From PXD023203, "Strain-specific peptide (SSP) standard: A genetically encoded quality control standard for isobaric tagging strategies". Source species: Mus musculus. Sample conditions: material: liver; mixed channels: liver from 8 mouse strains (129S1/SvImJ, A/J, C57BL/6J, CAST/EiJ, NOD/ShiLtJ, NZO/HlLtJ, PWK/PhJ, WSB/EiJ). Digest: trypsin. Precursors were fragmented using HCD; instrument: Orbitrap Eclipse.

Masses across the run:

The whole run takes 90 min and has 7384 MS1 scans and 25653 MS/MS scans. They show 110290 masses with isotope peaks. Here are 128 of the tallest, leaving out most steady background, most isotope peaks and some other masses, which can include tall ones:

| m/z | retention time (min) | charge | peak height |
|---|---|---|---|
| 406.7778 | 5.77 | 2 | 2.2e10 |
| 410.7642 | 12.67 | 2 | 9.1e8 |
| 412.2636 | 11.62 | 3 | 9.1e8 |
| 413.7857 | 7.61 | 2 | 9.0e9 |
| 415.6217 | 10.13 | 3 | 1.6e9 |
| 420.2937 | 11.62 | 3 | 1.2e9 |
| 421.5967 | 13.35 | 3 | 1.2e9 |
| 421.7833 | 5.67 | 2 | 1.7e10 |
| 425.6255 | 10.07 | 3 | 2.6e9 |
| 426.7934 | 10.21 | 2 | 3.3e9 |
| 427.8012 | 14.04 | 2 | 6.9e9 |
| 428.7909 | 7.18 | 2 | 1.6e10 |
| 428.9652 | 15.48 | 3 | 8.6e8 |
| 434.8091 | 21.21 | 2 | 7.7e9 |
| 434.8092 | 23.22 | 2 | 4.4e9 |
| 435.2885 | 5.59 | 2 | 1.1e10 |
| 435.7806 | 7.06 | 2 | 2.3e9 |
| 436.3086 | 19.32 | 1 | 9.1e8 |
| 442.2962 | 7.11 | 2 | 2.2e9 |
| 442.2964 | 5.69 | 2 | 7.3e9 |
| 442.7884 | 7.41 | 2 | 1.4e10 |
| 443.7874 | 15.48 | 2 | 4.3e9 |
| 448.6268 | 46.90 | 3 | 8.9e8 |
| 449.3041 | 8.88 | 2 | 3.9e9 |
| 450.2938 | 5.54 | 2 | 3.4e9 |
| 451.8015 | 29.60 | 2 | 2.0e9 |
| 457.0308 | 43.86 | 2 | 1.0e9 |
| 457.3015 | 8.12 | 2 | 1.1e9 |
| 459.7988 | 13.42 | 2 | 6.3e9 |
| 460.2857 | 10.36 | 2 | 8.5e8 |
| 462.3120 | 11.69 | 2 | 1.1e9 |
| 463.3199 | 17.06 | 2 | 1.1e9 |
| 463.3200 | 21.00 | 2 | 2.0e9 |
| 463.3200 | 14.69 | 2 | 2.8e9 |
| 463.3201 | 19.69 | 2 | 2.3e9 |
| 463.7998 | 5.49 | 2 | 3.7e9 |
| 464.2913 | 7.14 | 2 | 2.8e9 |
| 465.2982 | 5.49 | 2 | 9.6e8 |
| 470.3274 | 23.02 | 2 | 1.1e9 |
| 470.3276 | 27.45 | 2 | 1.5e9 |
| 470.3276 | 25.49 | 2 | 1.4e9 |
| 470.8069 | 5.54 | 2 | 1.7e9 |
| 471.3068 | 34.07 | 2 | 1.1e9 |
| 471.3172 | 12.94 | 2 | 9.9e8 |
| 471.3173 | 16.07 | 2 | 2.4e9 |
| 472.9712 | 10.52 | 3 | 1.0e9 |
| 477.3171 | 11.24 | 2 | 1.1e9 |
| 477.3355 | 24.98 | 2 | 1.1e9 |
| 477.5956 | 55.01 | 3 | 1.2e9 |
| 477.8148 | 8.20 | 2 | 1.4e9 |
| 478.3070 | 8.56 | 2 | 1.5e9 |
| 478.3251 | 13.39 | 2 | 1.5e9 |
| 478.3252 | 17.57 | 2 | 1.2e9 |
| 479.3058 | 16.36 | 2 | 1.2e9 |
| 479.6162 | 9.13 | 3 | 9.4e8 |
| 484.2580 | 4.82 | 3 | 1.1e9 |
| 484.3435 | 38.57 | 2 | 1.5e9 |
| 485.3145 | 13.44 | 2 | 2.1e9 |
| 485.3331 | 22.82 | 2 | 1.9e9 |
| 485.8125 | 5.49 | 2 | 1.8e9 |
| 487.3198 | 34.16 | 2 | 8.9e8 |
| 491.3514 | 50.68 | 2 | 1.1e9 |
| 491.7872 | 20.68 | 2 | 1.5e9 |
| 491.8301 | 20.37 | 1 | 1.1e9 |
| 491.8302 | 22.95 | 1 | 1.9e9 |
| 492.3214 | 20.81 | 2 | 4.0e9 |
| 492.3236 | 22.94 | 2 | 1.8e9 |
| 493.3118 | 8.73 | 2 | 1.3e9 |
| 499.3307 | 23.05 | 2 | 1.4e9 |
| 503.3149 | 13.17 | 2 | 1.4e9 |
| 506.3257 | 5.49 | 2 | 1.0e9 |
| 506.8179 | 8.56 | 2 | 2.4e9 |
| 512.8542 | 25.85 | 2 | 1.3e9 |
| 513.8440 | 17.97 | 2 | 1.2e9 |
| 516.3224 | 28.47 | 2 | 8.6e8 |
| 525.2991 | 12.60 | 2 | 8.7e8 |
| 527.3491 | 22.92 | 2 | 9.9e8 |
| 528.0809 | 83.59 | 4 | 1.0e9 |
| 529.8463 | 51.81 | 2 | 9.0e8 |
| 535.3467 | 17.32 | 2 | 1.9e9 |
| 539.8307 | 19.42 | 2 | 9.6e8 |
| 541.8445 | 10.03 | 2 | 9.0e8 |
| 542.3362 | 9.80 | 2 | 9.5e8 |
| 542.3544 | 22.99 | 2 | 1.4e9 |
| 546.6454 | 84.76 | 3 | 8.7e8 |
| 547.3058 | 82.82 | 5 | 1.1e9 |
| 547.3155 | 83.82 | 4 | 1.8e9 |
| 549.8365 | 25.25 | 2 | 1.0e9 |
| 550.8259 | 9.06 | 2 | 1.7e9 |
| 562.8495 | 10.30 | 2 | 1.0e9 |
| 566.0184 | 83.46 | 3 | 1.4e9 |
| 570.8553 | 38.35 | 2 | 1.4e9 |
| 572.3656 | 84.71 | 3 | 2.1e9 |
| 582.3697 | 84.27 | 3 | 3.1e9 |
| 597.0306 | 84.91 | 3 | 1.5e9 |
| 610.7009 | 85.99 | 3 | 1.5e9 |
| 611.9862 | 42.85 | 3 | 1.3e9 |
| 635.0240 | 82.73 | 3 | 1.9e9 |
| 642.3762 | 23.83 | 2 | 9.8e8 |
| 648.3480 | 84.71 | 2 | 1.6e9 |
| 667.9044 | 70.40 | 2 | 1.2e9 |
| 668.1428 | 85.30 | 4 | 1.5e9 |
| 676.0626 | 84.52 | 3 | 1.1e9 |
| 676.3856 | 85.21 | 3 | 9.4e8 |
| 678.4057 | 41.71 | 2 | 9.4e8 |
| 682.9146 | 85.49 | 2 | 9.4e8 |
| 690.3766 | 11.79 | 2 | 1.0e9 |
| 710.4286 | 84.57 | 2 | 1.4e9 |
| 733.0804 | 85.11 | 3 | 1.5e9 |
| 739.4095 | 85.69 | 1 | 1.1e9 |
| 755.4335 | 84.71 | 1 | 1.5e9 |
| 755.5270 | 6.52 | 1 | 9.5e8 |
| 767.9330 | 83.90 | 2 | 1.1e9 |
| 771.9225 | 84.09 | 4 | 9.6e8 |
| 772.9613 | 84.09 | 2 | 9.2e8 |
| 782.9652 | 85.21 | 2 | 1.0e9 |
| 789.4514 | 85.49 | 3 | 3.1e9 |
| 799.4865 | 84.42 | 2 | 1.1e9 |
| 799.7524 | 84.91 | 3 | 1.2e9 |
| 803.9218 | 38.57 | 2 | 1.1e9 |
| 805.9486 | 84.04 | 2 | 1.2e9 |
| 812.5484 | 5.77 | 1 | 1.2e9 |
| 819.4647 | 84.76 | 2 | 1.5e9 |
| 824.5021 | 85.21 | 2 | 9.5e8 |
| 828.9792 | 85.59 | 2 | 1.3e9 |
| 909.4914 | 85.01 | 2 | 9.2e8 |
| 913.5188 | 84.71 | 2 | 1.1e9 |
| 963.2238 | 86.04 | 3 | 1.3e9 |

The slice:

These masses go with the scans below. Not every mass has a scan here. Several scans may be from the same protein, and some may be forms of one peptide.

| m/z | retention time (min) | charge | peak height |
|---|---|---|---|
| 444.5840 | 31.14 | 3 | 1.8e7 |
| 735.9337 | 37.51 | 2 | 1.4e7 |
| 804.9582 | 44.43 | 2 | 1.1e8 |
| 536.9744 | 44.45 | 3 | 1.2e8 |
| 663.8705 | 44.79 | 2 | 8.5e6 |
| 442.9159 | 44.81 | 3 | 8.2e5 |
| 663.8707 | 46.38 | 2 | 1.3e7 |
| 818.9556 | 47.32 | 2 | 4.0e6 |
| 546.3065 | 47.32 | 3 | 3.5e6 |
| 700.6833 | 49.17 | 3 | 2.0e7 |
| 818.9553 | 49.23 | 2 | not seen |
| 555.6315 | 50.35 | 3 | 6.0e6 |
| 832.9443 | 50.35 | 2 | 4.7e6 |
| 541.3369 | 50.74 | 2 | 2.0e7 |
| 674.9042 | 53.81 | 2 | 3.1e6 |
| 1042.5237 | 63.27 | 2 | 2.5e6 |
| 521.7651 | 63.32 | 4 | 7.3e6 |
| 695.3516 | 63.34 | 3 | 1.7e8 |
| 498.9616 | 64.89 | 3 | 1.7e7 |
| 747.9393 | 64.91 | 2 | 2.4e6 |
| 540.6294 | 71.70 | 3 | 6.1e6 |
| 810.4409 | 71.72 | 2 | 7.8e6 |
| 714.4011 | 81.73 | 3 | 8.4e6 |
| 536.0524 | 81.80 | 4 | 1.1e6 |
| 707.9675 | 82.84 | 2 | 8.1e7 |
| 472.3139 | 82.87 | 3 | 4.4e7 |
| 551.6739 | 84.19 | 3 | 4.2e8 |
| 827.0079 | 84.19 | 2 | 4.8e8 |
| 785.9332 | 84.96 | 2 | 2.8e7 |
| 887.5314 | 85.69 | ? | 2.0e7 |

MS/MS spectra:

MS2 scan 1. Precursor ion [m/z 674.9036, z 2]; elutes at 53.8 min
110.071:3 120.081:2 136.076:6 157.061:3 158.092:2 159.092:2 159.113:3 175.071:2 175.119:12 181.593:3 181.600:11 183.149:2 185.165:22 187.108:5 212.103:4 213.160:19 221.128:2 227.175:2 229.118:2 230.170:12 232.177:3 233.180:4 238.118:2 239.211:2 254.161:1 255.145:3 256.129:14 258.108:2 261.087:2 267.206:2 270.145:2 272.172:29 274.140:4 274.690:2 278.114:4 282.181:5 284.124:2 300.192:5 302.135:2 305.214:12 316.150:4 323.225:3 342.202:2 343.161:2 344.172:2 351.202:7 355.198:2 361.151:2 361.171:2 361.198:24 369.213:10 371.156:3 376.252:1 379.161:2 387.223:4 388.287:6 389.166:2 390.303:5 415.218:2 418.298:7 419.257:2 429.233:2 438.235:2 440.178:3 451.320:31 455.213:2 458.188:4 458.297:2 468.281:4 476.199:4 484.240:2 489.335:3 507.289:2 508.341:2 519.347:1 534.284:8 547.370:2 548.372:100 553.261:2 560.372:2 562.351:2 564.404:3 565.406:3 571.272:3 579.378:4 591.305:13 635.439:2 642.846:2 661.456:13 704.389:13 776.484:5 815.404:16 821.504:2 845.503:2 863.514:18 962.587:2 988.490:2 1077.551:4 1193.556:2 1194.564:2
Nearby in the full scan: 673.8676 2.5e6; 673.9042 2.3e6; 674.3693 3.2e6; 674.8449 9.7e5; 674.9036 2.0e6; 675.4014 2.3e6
Possible peptides:
- LVSSVSDLPK(+304.21) - secure
Peak identities: 185.165 is a2+; 213.160 is b2+; 256.129 is int VSS-H2O; 274.140 is int VSS; 282.181 is b3-H2O+; 284.124 is int VSD-H2O; 300.192 is b3+; 302.135 is int VSD; 305.214 is tag ion; 316.150 is int SDL; 361.171 is int SSVS; 369.213 is b4-H2O+; 387.223 is b4+; 389.166 is int SVSD; 415.218 is int VSDL; 451.320 is y1+; 468.281 is b5-H2O+; 548.372 is y2+; 661.456 is y3+; 776.484 is y4+; 845.503 is y5-H2O+; 863.514 is y5+; 962.587 is y6+

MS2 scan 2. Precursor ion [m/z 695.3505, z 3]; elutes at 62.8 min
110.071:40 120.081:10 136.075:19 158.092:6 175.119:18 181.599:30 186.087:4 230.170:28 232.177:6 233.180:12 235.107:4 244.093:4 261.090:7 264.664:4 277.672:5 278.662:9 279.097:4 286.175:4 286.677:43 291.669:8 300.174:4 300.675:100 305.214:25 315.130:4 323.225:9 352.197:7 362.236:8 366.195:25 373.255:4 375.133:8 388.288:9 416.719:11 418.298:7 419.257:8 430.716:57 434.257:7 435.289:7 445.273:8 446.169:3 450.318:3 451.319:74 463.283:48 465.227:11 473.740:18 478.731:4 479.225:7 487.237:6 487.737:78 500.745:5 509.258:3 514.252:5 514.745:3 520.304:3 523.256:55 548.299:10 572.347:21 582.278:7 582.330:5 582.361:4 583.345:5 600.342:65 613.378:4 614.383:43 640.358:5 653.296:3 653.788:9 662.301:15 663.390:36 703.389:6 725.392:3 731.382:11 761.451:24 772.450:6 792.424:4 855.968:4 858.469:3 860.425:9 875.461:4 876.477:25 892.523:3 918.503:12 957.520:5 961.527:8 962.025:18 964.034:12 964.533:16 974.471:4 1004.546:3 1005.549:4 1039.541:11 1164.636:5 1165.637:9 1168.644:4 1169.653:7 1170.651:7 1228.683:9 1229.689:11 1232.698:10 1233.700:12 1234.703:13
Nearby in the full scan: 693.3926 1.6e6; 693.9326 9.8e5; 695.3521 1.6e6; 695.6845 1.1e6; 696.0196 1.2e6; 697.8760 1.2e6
Possible peptides:
- (+304.21)-GTHMENAYDFYK(+304.21) - secure
Peak identities: 110.071 is imm(H); 120.081 is imm(F); 136.075 is imm(Y); 158.092 is int NA-CO; 186.087 is int NA; 235.107 is int AY; 244.093 is int EN; 261.090 is int ME; 279.097 is int YD; 291.669 is b3-H2O++; 300.675 is b3++; 305.214 is tag ion; 315.130 is int ENA; 362.236 is b1+; 366.195 is b4++; 375.133 is int MEN; 430.716 is b5++; 435.289 is a2+; 445.273 is b2-H2O+; 446.169 is int MENA; 451.319 is y1+; 463.283 is b2+; 478.731 is b6-H2O++; 479.225 is b6-NH3++; 487.737 is b6++; 514.252 is b7-H2O++; 514.745 is b7-NH3++; 523.256 is b7++; 572.347 is a3+; 582.330 is b3-H2O+; 600.342 is b3+; 614.383 is y2+; 653.296 is b9-H2O++; 653.788 is b9-NH3++; 662.301 is b9++; 703.389 is a4+; 731.382 is b4+; 761.451 is y3+; 858.469 is y4-H2O+; 860.425 is b5+; 876.477 is y4+; 974.471 is b6+; 1039.541 is y5+

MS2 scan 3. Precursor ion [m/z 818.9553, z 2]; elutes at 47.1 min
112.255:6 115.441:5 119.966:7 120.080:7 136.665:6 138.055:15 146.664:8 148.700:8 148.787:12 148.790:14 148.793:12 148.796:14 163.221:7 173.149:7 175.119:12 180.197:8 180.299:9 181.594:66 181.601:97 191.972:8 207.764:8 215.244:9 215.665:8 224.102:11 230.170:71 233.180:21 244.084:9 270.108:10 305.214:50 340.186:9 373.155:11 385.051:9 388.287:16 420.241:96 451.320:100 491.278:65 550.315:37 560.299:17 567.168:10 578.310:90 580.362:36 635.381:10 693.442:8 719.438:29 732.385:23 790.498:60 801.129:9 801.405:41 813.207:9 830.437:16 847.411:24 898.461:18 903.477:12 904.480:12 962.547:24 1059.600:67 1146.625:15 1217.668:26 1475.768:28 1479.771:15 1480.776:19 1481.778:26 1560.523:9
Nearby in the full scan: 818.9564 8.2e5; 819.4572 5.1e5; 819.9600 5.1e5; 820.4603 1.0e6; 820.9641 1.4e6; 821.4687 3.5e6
Possible peptides:
- (+304.21)-DASPGS(+27.99)PLEK(+304.21) - probable
Peak identities: 270.108 is int PGS(+27.99); 305.214 is tag ion; 340.186 is int PLE; 420.241 is b1+; 451.320 is y1+; 491.278 is b2+; 550.315 is a3+; 560.299 is b3-H2O+; 578.310 is b3+; 580.362 is y2+; 693.442 is y3+; 732.385 is b5+; 790.498 is y4+; 847.411 is b6+; 962.547 is y6+; 1059.600 is y7+; 1146.625 is y8+; 1217.668 is y9+

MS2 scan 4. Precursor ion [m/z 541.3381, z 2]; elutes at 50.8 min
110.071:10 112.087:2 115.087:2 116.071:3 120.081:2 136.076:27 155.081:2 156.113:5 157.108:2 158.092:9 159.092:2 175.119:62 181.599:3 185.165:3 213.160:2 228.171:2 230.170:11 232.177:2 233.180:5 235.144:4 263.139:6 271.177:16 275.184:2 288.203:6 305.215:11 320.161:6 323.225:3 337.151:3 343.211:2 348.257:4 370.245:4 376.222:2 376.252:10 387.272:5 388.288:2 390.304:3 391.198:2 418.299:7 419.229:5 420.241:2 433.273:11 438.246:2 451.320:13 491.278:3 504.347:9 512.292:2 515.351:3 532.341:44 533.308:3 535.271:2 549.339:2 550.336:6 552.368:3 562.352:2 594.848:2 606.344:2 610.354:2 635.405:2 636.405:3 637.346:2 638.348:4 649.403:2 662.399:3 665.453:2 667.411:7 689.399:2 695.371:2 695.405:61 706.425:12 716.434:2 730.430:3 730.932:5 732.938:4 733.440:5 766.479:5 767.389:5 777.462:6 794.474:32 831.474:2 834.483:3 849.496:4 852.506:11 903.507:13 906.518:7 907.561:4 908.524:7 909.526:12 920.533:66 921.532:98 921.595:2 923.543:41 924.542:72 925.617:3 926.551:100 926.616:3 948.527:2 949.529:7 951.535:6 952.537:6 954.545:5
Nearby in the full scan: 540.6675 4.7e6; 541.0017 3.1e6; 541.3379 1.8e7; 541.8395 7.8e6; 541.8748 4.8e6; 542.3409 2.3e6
Possible peptides:
- (+304.21)-AGVYVLR - secure
Peak identities: 112.087 is imm(R-NH3); 136.076 is imm(Y); 157.108 is y1-H2O+; 158.092 is y1-NH3+; 175.119 is y1+; 271.177 is y2-NH3+; 288.203 is y2+; 305.215 is tag ion; 320.161 is int GVY; 348.257 is a1+; 370.245 is y3-NH3+; 376.222 is int YVL; 376.252 is b1+; 387.272 is y3+; 419.229 is int GVYV; 433.273 is b2+; 504.347 is a3+; 532.341 is b3+; 533.308 is y4-NH3+; 550.336 is y4+; 649.403 is y5+; 667.411 is a4+; 689.399 is y6-NH3+; 695.405 is b4+; 706.425 is y6+; 766.479 is a5+; 794.474 is b5+; 907.561 is b6+

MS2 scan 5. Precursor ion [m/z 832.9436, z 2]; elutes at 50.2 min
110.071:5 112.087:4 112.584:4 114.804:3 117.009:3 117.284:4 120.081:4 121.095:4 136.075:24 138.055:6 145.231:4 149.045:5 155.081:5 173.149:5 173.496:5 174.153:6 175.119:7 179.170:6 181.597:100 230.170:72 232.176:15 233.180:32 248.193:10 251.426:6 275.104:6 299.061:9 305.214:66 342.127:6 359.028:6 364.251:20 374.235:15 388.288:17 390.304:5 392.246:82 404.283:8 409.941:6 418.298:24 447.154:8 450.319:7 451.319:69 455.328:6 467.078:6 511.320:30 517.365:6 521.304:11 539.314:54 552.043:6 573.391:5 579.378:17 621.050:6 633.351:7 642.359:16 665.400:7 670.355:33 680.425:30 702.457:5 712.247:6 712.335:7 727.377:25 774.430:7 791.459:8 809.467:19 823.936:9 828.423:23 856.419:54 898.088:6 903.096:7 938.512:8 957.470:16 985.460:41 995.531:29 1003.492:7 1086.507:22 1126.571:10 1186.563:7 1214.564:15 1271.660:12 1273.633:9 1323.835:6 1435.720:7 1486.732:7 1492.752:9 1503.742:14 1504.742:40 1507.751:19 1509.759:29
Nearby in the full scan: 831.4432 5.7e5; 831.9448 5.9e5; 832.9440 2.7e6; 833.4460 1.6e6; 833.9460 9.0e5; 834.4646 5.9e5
Possible peptides:
- (+304.21)-SFMGEETQK(+304.21) - secure
Peak identities: 120.081 is imm(F); 305.214 is tag ion; 364.251 is a1+; 392.246 is b1+; 447.154 is int MGEE; 451.319 is y1+; 511.320 is a2+; 521.304 is b2-H2O+; 539.314 is b2+; 579.378 is y2+; 642.359 is a3+; 670.355 is b3+; 680.425 is y3+; 727.377 is b4+; 791.459 is y4-H2O+; 809.467 is y4+; 823.936 is precursor-H2O++; 828.423 is a5+; 856.419 is b5+; 938.512 is y5+; 957.470 is a6+; 985.460 is b6+; 995.531 is y6+; 1086.507 is b7+; 1126.571 is y7+; 1214.564 is b8+; 1273.633 is y8+

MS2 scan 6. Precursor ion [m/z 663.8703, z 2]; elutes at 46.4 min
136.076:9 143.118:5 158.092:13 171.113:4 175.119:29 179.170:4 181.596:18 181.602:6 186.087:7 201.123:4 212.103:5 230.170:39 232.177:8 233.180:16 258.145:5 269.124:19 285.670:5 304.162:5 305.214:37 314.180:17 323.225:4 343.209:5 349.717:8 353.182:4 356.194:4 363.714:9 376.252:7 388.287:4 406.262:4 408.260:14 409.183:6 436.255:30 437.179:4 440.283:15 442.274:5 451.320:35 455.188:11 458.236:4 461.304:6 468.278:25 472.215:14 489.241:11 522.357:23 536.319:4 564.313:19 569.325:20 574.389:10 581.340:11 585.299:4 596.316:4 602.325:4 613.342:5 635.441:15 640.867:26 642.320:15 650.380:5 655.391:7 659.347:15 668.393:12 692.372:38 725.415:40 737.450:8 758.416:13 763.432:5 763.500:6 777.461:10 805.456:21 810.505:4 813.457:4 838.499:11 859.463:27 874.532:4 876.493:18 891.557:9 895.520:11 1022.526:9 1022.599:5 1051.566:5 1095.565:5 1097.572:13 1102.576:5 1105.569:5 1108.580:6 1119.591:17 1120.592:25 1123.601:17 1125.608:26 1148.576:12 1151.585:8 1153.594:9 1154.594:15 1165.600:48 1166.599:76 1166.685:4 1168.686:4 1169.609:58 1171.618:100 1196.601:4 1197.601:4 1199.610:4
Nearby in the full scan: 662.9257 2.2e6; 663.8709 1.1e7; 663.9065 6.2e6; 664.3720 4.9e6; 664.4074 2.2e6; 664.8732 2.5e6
Possible peptides:
- (+304.21)-YTVGLGQT(+27.99)R - probable
Peak identities: 136.076 is imm(Y); 158.092 is y1-NH3+; 175.119 is y1+; 258.145 is int TVG; 304.162 is y2+; 305.214 is tag ion; 356.194 is int GLGQ; 440.283 is a1+; 468.278 is b1+; 472.215 is y4-NH3+; 489.241 is y4+; 569.325 is b2+; 585.299 is y5-NH3+; 602.325 is y5+; 642.320 is y6-NH3+; 650.380 is b3-H2O+; 659.347 is y6+; 668.393 is b3+; 725.415 is b4+; 758.416 is y7+; 810.505 is a5+; 838.499 is b5+; 859.463 is y8+; 895.520 is b6+

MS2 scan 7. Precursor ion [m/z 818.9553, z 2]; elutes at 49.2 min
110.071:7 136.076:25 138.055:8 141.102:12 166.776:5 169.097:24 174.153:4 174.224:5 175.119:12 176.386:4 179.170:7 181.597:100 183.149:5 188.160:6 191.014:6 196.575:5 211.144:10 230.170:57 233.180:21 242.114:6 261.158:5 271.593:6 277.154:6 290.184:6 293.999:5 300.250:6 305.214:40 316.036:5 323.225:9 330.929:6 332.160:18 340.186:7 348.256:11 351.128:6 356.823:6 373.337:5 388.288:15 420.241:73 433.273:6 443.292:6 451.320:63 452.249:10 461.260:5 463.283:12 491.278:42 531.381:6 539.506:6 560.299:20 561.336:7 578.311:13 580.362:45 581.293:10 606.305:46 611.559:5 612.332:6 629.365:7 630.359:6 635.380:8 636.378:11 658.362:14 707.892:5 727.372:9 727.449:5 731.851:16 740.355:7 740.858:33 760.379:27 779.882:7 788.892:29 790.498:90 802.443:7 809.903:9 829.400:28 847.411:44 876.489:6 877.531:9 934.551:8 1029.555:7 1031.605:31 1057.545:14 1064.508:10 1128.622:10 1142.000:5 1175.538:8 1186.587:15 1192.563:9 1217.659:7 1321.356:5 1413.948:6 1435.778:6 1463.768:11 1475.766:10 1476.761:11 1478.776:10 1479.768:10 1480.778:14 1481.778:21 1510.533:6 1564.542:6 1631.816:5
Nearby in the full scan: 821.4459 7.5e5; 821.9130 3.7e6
The same precursor as scan 3, but 2 min later. A modification may sit on another residue here, which would move the fragments between the two sites. Recurring here: that scan's b1+, b2+, b6+, y1+, y2+, y4+ and y9+.
Possible peptides:
- (+304.21)-DAS(+27.99)PGSPLEK(+304.21) - probable
Peak identities: 242.114 is int PGS; 305.214 is tag ion; 340.186 is int PLE; 420.241 is b1+; 451.320 is y1+; 452.249 is int PGSPL; 463.283 is a2+; 491.278 is b2+; 578.311 is a3+; 580.362 is y2+; 581.293 is int PGSPLE; 606.305 is b3+; 760.379 is b5+; 790.498 is y4+; 829.400 is b6-H2O+; 847.411 is b6+; 877.531 is y5+; 934.551 is y6+; 1029.555 is a8+; 1031.605 is y7+; 1057.545 is b8+; 1128.622 is y8-H2O+; 1186.587 is b9+; 1217.659 is y9+

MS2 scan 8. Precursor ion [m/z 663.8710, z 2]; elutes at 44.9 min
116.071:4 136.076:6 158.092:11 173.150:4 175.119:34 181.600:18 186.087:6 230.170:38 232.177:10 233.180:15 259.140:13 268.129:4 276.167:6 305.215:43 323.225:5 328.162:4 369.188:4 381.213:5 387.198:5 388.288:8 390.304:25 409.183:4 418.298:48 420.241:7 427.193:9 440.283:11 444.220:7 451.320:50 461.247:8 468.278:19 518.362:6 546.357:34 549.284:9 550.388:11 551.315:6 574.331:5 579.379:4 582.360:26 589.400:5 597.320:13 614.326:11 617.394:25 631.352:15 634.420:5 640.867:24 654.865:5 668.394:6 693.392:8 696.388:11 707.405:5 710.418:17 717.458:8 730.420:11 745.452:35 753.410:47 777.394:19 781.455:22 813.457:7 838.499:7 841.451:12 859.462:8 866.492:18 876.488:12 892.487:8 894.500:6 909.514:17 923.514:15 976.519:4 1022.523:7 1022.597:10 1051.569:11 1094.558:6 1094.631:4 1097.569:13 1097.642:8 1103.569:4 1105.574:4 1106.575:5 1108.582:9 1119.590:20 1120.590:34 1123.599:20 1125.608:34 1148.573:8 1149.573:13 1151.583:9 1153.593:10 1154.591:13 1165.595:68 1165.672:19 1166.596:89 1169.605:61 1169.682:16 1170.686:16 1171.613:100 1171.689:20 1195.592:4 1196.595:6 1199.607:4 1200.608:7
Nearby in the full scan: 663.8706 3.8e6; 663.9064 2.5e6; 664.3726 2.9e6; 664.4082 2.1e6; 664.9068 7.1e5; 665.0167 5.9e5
Same precursor as scan 6, but 2 min earlier. A modification may sit on another residue here, which would move the fragments between the two sites. The peaks in common include that scan's b1+, y1+ and y8+.
Possible peptides:
- (+304.21)-YT(+27.99)VGLGQTR - probable
Peak identities: 136.076 is imm(Y); 158.092 is y1-NH3+; 175.119 is y1+; 259.140 is y2-NH3+; 276.167 is y2+; 305.215 is tag ion; 387.198 is y3-NH3+; 440.283 is a1+; 444.220 is y4-NH3+; 461.247 is y4+; 468.278 is b1+; 574.331 is y5+; 597.320 is b2+; 614.326 is y6-NH3+; 631.352 is y6+; 654.865 is precursor-H2O++; 668.394 is a3+; 696.388 is b3+; 730.420 is y7+; 753.410 is b4+; 838.499 is a5+; 841.451 is y8-H2O+; 859.462 is y8+; 866.492 is b5+; 923.514 is b6+; 1051.569 is b7+

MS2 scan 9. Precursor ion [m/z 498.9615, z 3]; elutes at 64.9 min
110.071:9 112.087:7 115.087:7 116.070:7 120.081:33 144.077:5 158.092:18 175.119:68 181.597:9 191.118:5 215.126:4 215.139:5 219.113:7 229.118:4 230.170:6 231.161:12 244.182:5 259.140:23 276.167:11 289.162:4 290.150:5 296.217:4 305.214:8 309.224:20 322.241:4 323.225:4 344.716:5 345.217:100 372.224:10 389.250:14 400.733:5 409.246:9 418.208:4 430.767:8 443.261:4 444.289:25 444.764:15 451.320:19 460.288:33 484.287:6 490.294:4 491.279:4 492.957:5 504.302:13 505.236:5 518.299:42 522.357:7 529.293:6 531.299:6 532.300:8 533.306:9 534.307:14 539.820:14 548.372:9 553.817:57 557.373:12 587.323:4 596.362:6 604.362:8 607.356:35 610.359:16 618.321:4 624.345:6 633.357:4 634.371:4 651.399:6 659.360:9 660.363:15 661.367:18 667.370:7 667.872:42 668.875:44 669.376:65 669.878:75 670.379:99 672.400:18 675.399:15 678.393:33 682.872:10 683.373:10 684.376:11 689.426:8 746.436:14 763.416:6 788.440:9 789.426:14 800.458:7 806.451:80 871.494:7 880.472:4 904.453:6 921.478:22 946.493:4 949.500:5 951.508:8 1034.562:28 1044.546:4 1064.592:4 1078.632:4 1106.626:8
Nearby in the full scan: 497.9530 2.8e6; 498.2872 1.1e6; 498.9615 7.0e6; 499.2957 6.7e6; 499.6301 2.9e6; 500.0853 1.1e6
Possible peptides:
- (+304.21)-RIDQAFALTR - secure
Peak identities: 112.087 is imm(R-NH3); 120.081 is imm(F); 158.092 is y1-NH3+; 175.119 is y1+; 191.118 is int AF-CO; 215.139 is int LT; 219.113 is int AF; 229.118 is int ID; 231.161 is b1++; 259.140 is y2-NH3+; 276.167 is y2+; 290.150 is int AFA; 305.214 is tag ion; 345.217 is b3++; 372.224 is y3-NH3+; 389.250 is y3+; 400.733 is b4-NH3++; 409.246 is b4++; 418.208 is int QAFA; 443.261 is y4-NH3+; 444.764 is b5++; 460.288 is y4+; 492.957 is precursor-H2O+++; 518.299 is b6++; 553.817 is b7++; 557.373 is b2-NH3+; 607.356 is y5+; 610.359 is b8++; 661.367 is y6-NH3+; 672.400 is b3-NH3+; 678.393 is y6+; 689.426 is b3+; 788.440 is y7-H2O+; 789.426 is y7-NH3+; 800.458 is b4-NH3+; 806.451 is y7+; 871.494 is b5-NH3+; 904.453 is y8-NH3+; 921.478 is y8+; 1034.562 is y9+; 1078.632 is a7+; 1106.626 is b7+

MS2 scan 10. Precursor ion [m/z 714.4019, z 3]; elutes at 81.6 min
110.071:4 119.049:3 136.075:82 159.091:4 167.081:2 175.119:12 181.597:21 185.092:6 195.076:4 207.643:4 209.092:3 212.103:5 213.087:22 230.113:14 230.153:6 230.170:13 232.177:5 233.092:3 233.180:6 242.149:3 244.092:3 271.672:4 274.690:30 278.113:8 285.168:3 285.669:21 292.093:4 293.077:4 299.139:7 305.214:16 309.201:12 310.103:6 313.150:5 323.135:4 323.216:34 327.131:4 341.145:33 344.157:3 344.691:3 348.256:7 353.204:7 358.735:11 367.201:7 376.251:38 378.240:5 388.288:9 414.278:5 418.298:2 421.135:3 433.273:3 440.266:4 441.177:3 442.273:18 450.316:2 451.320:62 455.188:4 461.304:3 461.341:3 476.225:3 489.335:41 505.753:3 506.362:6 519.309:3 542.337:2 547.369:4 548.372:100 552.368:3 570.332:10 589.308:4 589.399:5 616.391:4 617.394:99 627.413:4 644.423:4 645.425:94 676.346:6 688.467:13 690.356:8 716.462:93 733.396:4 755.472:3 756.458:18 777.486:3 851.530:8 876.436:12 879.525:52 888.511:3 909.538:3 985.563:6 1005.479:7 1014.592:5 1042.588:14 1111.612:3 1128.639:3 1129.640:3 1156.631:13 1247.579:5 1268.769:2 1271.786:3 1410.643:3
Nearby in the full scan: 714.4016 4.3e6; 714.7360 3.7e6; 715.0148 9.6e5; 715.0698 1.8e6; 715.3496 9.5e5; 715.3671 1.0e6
Possible peptides:
- (+304.21)-AIQVYYNPDQPPK(+304.21) - secure
Peak identities: 136.075 is imm(Y); 185.092 is int PD-CO; 212.103 is int NP; 213.087 is int PD; 242.149 is int IQ; 244.092 is int DQ; 274.690 is y2++; 278.113 is int YN; 299.139 is int YY-CO; 305.214 is tag ion; 323.216 is y3++; 327.131 is int YY; 341.145 is int PDQ; 348.256 is a1+; 376.251 is b1+; 441.177 is int YYN; 451.320 is y1+; 455.188 is int NPDQ; 461.341 is a2+; 489.335 is b2+; 548.372 is y2+; 589.399 is a3+; 617.394 is b3+; 627.413 is y3-H2O+; 645.425 is y3+; 688.467 is a4+; 716.462 is b4+; 755.472 is y4-H2O+; 756.458 is y4-NH3+; 851.530 is a5+; 879.525 is b5+; 888.511 is y5+; 985.563 is y6+; 1014.592 is a6+; 1042.588 is b6+; 1128.639 is a7+; 1129.640 is a7+ isotope; 1156.631 is b7+

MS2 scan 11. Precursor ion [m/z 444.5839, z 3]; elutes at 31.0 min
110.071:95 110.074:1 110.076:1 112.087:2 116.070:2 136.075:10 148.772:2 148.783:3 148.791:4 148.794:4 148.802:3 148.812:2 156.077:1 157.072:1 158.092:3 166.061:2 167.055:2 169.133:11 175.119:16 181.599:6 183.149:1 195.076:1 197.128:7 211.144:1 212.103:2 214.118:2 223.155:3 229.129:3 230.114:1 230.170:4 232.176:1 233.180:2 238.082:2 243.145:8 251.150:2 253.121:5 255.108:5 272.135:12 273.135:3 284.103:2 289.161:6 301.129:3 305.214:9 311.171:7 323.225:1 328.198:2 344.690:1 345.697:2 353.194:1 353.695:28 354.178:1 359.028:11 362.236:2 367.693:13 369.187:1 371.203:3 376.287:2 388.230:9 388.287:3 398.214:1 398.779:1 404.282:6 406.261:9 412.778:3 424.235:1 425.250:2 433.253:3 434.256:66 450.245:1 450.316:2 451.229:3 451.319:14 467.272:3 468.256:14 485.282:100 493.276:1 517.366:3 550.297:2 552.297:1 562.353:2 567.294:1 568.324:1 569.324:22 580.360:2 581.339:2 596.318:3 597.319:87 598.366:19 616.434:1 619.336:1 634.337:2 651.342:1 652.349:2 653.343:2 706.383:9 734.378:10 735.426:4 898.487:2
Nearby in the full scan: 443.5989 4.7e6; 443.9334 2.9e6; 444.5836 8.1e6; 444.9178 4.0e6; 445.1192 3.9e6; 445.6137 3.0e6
Possible peptides:
- (+304.21)-EYHLPVNR - secure
Peak identities: 110.071 is imm(H); 112.087 is imm(R-NH3); 136.075 is imm(Y); 158.092 is y1-NH3+; 169.133 is int PV-CO; 175.119 is y1+; 183.149 is int LP-CO; 197.128 is int PV; 211.144 is int LP; 214.118 is int VN; 223.155 is int HL-CO; 243.145 is y4++; 251.150 is int HL; 272.135 is y2-NH3+; 273.135 is int YH-CO; 289.161 is y2+; 301.129 is int YH; 305.214 is tag ion; 311.171 is int PVN; 367.693 is b3++; 371.203 is y3-NH3+; 388.230 is y3+; 406.261 is a1+; 424.235 is b4++; 434.256 is b1+; 467.272 is y4-H2O+; 468.256 is y4-NH3+; 485.282 is y4+; 569.324 is a2+; 581.339 is y5-NH3+; 597.319 is b2+; 598.366 is y5+; 706.383 is a3+; 734.378 is b3+; 735.426 is y6+; 898.487 is y7+

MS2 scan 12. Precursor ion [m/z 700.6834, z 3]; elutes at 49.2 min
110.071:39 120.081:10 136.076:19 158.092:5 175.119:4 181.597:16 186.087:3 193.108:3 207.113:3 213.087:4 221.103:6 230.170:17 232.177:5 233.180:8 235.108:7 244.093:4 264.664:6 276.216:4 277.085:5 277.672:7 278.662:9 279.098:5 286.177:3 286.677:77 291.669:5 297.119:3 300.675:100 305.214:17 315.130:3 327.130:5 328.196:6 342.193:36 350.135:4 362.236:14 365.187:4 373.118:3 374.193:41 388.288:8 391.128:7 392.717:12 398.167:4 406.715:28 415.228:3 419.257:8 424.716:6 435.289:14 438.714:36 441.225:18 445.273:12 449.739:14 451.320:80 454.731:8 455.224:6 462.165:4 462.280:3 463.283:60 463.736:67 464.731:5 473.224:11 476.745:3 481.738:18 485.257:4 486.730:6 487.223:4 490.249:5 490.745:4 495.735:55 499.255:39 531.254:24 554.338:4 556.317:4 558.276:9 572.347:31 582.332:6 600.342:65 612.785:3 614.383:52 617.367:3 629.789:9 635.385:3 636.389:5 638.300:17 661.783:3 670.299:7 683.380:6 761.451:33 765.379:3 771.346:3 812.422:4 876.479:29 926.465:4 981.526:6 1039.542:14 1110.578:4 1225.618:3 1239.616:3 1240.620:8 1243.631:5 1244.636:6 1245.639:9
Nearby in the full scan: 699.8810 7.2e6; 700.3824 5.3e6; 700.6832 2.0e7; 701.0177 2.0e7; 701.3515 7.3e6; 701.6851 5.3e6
Against scan 2, the neutral mass is about 16.00 Da heavier. Shared peaks include scan 2's b2+, b3+, b3++, y1+, y2+, y3+, y4+ and y5+. Shifted by that mass, divided by the ion's charge: that scan's b4++ to 374.193, b5++ to 438.714, b6++ to 495.735, b7++ to 531.254, b9++ to 670.299.
Possible peptides:
- (+304.21)-GTHM(+15.99)ENAYDFYK(+304.21) - secure
Peak identities: 110.071 is imm(H); 120.081 is imm(F); 136.076 is imm(Y); 158.092 is int NA-CO; 186.087 is int NA; 207.113 is int AY-CO; 235.108 is int AY; 244.093 is int EN; 277.085 is int M(+15.99)E; 279.098 is int YD; 291.669 is b3-H2O++; 297.119 is int ENA-H2O; 300.675 is b3++; 305.214 is tag ion; 315.130 is int ENA; 350.135 is int AYD; 362.236 is b1+; 365.187 is b4-H2O++; 373.118 is int M(+15.99)EN-H2O; 374.193 is b4++; 391.128 is int M(+15.99)EN; 435.289 is a2+; 438.714 is b5++; 445.273 is b2-H2O+; 451.320 is y1+; 462.165 is int M(+15.99)ENA; 463.283 is b2+; 486.730 is b6-H2O++; 487.223 is b6-NH3++; 495.735 is b6++; 531.254 is b7++; 572.347 is a3+; 582.332 is b3-H2O+; 600.342 is b3+; 612.785 is b8++; 614.383 is y2+; 661.783 is b9-NH3++; 670.299 is b9++; 683.380 is b4-CH4SO+; 761.451 is y3+; 812.422 is b5-CH4SO+; 876.479 is y4+; 926.465 is b6-CH4SO+; 1039.542 is y5+; 1110.578 is y6+

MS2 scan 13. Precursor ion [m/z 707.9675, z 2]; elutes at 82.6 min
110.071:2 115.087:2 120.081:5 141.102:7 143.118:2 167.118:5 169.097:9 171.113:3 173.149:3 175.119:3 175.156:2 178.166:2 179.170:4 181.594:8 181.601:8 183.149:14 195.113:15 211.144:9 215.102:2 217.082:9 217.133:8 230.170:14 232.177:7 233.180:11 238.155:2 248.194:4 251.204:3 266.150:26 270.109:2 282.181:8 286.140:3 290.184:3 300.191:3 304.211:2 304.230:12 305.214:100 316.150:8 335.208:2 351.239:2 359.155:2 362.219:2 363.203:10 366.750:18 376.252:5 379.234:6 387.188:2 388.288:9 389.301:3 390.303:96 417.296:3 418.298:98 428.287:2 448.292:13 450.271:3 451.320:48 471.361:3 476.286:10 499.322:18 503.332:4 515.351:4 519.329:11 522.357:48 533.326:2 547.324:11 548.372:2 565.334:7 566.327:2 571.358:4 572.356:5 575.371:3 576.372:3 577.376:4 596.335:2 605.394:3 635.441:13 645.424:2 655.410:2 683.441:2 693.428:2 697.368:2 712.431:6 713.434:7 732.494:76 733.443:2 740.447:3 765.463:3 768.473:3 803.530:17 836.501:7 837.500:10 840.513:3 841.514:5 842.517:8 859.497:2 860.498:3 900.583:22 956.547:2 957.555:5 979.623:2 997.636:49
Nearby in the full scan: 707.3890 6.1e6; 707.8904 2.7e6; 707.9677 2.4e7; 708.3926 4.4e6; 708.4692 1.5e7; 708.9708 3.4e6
Possible peptides:
- (+304.21)-IPPAPLAK(+304.21) - secure
Peak identities: 141.102 is int PA-CO; 167.118 is int PP-CO; 169.097 is int PA; 183.149 is int PL-CO; 195.113 is int PP; 211.144 is int PL; 266.150 is int PPA; 282.181 is int APL; 305.214 is tag ion; 363.203 is int PPAP; 366.750 is y4++; 379.234 is int PAPL; 390.303 is a1+; 418.298 is b1+; 450.271 is int PAPLA; 451.320 is y1+; 476.286 is int PPAPL; 499.322 is y7++; 515.351 is b2+; 522.357 is y2+; 547.324 is int PPAPLA; 635.441 is y3+; 683.441 is b4+; 732.494 is y4+; 803.530 is y5+; 900.583 is y6+; 997.636 is y7+

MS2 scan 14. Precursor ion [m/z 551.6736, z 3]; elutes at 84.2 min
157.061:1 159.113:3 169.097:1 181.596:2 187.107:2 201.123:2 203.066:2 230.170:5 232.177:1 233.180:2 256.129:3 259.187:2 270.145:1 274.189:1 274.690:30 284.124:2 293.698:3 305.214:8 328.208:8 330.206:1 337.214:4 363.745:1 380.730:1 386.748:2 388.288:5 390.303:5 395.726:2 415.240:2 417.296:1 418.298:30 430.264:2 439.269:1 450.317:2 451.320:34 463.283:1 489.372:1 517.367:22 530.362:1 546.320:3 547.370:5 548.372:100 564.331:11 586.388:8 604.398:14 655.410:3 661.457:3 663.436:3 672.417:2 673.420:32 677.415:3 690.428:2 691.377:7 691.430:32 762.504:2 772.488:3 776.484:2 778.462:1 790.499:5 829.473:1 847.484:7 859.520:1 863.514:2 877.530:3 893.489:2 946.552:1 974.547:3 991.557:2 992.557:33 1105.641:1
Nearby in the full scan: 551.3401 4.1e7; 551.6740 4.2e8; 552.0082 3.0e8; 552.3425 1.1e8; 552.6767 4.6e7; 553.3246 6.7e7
Relative to scan 1, the neutral mass is about 304.21 Da heavier. The peaks in common include scan 1's y1+, y2+, y3+, y4+ and y5+. Moved by the same mass: scan 1's b2+ to 517.367, b3+ to 604.398, b4+ to 691.430.
Possible peptides:
- (+304.21)-LVSSVSDLPK(+304.21) - secure
Peak identities: 159.113 is int VS-CO; 169.097 is int VS-H2O; 187.107 is int VS; 203.066 is int SD; 274.690 is y2++; 305.214 is tag ion; 390.303 is a1+; 418.298 is b1+; 451.320 is y1+; 489.372 is a2+; 517.367 is b2+; 530.362 is y2-H2O+; 548.372 is y2+; 586.388 is b3-H2O+; 604.398 is b3+; 661.457 is y3+; 663.436 is a4+; 673.420 is b4-H2O+; 691.430 is b4+; 762.504 is a5+; 772.488 is b5-H2O+; 776.484 is y4+; 790.499 is b5+; 859.520 is b6-H2O+; 863.514 is y5+; 877.530 is b6+; 974.547 is b7-H2O+; 992.557 is b7+; 1105.641 is b8+

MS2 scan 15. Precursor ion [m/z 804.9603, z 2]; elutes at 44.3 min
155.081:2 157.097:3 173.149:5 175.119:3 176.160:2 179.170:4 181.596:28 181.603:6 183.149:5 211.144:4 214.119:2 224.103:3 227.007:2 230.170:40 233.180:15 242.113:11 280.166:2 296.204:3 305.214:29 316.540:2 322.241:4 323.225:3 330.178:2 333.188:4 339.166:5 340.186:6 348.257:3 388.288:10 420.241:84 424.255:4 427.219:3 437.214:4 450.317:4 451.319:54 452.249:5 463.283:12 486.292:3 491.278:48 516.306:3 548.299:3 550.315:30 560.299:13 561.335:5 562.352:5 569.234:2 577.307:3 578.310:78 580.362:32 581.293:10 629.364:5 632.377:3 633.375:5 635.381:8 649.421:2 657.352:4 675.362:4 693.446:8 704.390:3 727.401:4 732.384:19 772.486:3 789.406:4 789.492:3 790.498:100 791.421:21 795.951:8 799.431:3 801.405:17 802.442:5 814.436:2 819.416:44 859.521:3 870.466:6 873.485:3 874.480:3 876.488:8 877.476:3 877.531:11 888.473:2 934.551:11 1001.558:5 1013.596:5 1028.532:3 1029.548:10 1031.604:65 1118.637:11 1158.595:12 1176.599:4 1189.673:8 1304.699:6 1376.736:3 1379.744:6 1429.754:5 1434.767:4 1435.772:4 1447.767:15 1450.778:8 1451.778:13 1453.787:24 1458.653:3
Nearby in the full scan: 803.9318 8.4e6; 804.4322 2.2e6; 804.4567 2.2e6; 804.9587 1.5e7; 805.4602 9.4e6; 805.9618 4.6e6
Against scan 3, the neutral mass is about 27.99 Da lighter. The peaks in common include scan 3's b1+, b2+, b3+, b5+, y1+, y2+, y3+ and y4+. Moved by the same mass: scan 3's b6+ to 819.416, y6+ to 934.551, y7+ to 1031.604, y8+ to 1118.637, y9+ to 1189.673.
Possible peptides:
- (+304.21)-DASPGSPLEK(+304.21) - secure
Peak identities: 155.081 is int PG; 183.149 is int PL-CO; 211.144 is int PL; 224.103 is int SPG-H2O; 242.113 is int SPG; 305.214 is tag ion; 339.166 is int PGSP; 340.186 is int PLE; 420.241 is b1+; 427.219 is int SPLE; 451.319 is y1+; 452.249 is int PGSPL; 463.283 is a2+; 491.278 is b2+; 516.306 is y7++; 550.315 is a3+; 560.299 is b3-H2O+; 562.352 is y2-H2O+; 578.310 is b3+; 580.362 is y2+; 581.293 is int PGSPLE; 657.352 is b4-H2O+; 675.362 is b4+; 693.446 is y3+; 704.390 is a5+; 732.384 is b5+; 772.486 is y4-H2O+; 790.498 is y4+; 791.421 is a6+; 795.951 is precursor-H2O++; 801.405 is b6-H2O+; 819.416 is b6+; 859.521 is y5-H2O+; 877.531 is y5+; 934.551 is y6+; 1001.558 is a8+; 1013.596 is y7-H2O+; 1029.548 is b8+; 1031.604 is y7+; 1118.637 is y8+; 1158.595 is b9+; 1189.673 is y9+

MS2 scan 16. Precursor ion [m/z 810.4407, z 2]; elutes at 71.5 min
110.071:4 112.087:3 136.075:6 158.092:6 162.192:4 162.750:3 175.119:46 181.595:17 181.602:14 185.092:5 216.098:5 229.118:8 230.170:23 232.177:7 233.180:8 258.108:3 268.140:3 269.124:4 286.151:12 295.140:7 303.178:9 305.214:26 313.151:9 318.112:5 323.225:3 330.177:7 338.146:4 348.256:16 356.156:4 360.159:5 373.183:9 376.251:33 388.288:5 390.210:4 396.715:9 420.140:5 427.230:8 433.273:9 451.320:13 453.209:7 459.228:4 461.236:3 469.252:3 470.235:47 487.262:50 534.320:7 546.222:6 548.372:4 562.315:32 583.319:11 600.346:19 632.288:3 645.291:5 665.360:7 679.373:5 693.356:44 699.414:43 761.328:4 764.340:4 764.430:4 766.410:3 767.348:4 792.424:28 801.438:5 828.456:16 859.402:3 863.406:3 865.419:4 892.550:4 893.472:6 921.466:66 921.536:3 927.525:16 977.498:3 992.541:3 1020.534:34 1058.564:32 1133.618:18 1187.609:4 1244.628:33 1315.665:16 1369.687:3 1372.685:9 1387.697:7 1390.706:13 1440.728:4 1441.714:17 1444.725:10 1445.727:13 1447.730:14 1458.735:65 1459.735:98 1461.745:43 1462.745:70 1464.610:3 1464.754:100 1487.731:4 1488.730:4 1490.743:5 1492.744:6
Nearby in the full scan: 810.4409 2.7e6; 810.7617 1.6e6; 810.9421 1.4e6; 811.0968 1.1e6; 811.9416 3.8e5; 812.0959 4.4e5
Possible peptides:
- (+304.21)-AGEMVEVLPSQR - secure
Peak identities: 112.087 is imm(R-NH3); 158.092 is y1-NH3+; 175.119 is y1+; 185.092 is int PS; 216.098 is int SQ; 229.118 is int VE; 286.151 is y2-NH3+; 295.140 is int PSQ-H2O; 303.178 is y2+; 305.214 is tag ion; 313.151 is int PSQ; 318.112 is int GEM; 348.256 is a1+; 360.159 is int EMV; 373.183 is y3-NH3+; 376.251 is b1+; 390.210 is y3+; 433.273 is b2+; 459.228 is int MVEV; 469.252 is y4-H2O+; 470.235 is y4-NH3+; 487.262 is y4+; 534.320 is a3+; 562.315 is b3+; 583.319 is y5-NH3+; 600.346 is y5+; 665.360 is a4+; 693.356 is b4+; 699.414 is y6+; 764.430 is a5+; 792.424 is b5+; 801.438 is precursor-H2O++; 828.456 is y7+; 893.472 is a6+; 921.466 is b6+; 927.525 is y8+; 992.541 is a7+; 1020.534 is b7+; 1058.564 is y9+; 1133.618 is b8+; 1187.609 is y10+; 1244.628 is y11+

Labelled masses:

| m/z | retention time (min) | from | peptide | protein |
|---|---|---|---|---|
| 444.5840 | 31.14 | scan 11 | (+304.21)-EYHLPVNR | Galm |
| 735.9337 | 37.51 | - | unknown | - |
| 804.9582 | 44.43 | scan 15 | (+304.21)-DASPGSPLEK(+304.21) | Hmgcs2 |
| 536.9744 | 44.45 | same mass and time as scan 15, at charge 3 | (+304.21)-DASPGSPLEK(+304.21) | Hmgcs2 |
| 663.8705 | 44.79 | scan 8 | (+304.21)-YT(+27.99)VGLGQTR | Hmgcs2 |
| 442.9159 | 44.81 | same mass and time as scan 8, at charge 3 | (+304.21)-YT(+27.99)VGLGQTR | Hmgcs2 |
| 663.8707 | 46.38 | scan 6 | (+304.21)-YTVGLGQT(+27.99)R | Hmgcs2 |
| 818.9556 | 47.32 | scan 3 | (+304.21)-DASPGS(+27.99)PLEK(+304.21) | Hmgcs2 |
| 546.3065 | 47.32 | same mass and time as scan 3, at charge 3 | (+304.21)-DASPGS(+27.99)PLEK(+304.21) | Hmgcs2 |
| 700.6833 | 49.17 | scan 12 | (+304.21)-GTHM(+15.99)ENAYDFYK(+304.21) | Hmgcs2 |
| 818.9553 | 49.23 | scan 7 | (+304.21)-DAS(+27.99)PGSPLEK(+304.21) | Hmgcs2 |
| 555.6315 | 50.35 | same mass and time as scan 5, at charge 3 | (+304.21)-SFMGEETQK(+304.21) | Sec14l4 |
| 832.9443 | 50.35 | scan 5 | (+304.21)-SFMGEETQK(+304.21) | Sec14l4 |
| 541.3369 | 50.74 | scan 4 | (+304.21)-AGVYVLR | Sec14l4 |
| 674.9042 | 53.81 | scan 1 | LVSSVSDLPK(+304.21) | Hmgcs2 |
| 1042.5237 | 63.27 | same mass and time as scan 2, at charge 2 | (+304.21)-GTHMENAYDFYK(+304.21) | Hmgcs2 |
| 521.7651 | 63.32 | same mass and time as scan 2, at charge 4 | (+304.21)-GTHMENAYDFYK(+304.21) | Hmgcs2 |
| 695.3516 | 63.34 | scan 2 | (+304.21)-GTHMENAYDFYK(+304.21) | Hmgcs2 |
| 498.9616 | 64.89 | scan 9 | (+304.21)-RIDQAFALTR | Csad |
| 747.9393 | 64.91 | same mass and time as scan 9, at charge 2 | (+304.21)-RIDQAFALTR | Csad |
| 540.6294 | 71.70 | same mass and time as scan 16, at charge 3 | (+304.21)-AGEMVEVLPSQR | Sec14l4 |
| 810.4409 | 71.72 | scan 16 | (+304.21)-AGEMVEVLPSQR | Sec14l4 |
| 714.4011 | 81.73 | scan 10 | (+304.21)-AIQVYYNPDQPPK(+304.21) | Fgg |
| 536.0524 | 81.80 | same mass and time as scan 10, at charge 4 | (+304.21)-AIQVYYNPDQPPK(+304.21) | Fgg |
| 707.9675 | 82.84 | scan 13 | (+304.21)-IPPAPLAK(+304.21) | Hmgcs2 |
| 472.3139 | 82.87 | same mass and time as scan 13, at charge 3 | (+304.21)-IPPAPLAK(+304.21) | Hmgcs2 |
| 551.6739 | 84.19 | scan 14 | (+304.21)-LVSSVSDLPK(+304.21) | Hmgcs2 |
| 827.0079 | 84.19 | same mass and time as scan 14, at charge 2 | (+304.21)-LVSSVSDLPK(+304.21) | Hmgcs2 |
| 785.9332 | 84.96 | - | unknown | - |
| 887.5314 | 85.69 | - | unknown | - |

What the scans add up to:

- Scans 1, 2, 3, 6, 7, 8, 12, 13, 14 and 15: 5 peptides of Hydroxymethylglutaryl-CoA synthase, mitochondrial (Hmgcs2, P54869). These scans cover residues 39-46, 84-92, 232-243 and 428-447 of its 508 residues.
- Scans 4, 5 and 16: 3 peptides of SEC14-like protein 4 (Sec14l4, Q8R0F9). These scans cover residues 207-215, 330-341 and 358-364 of its 403 residues.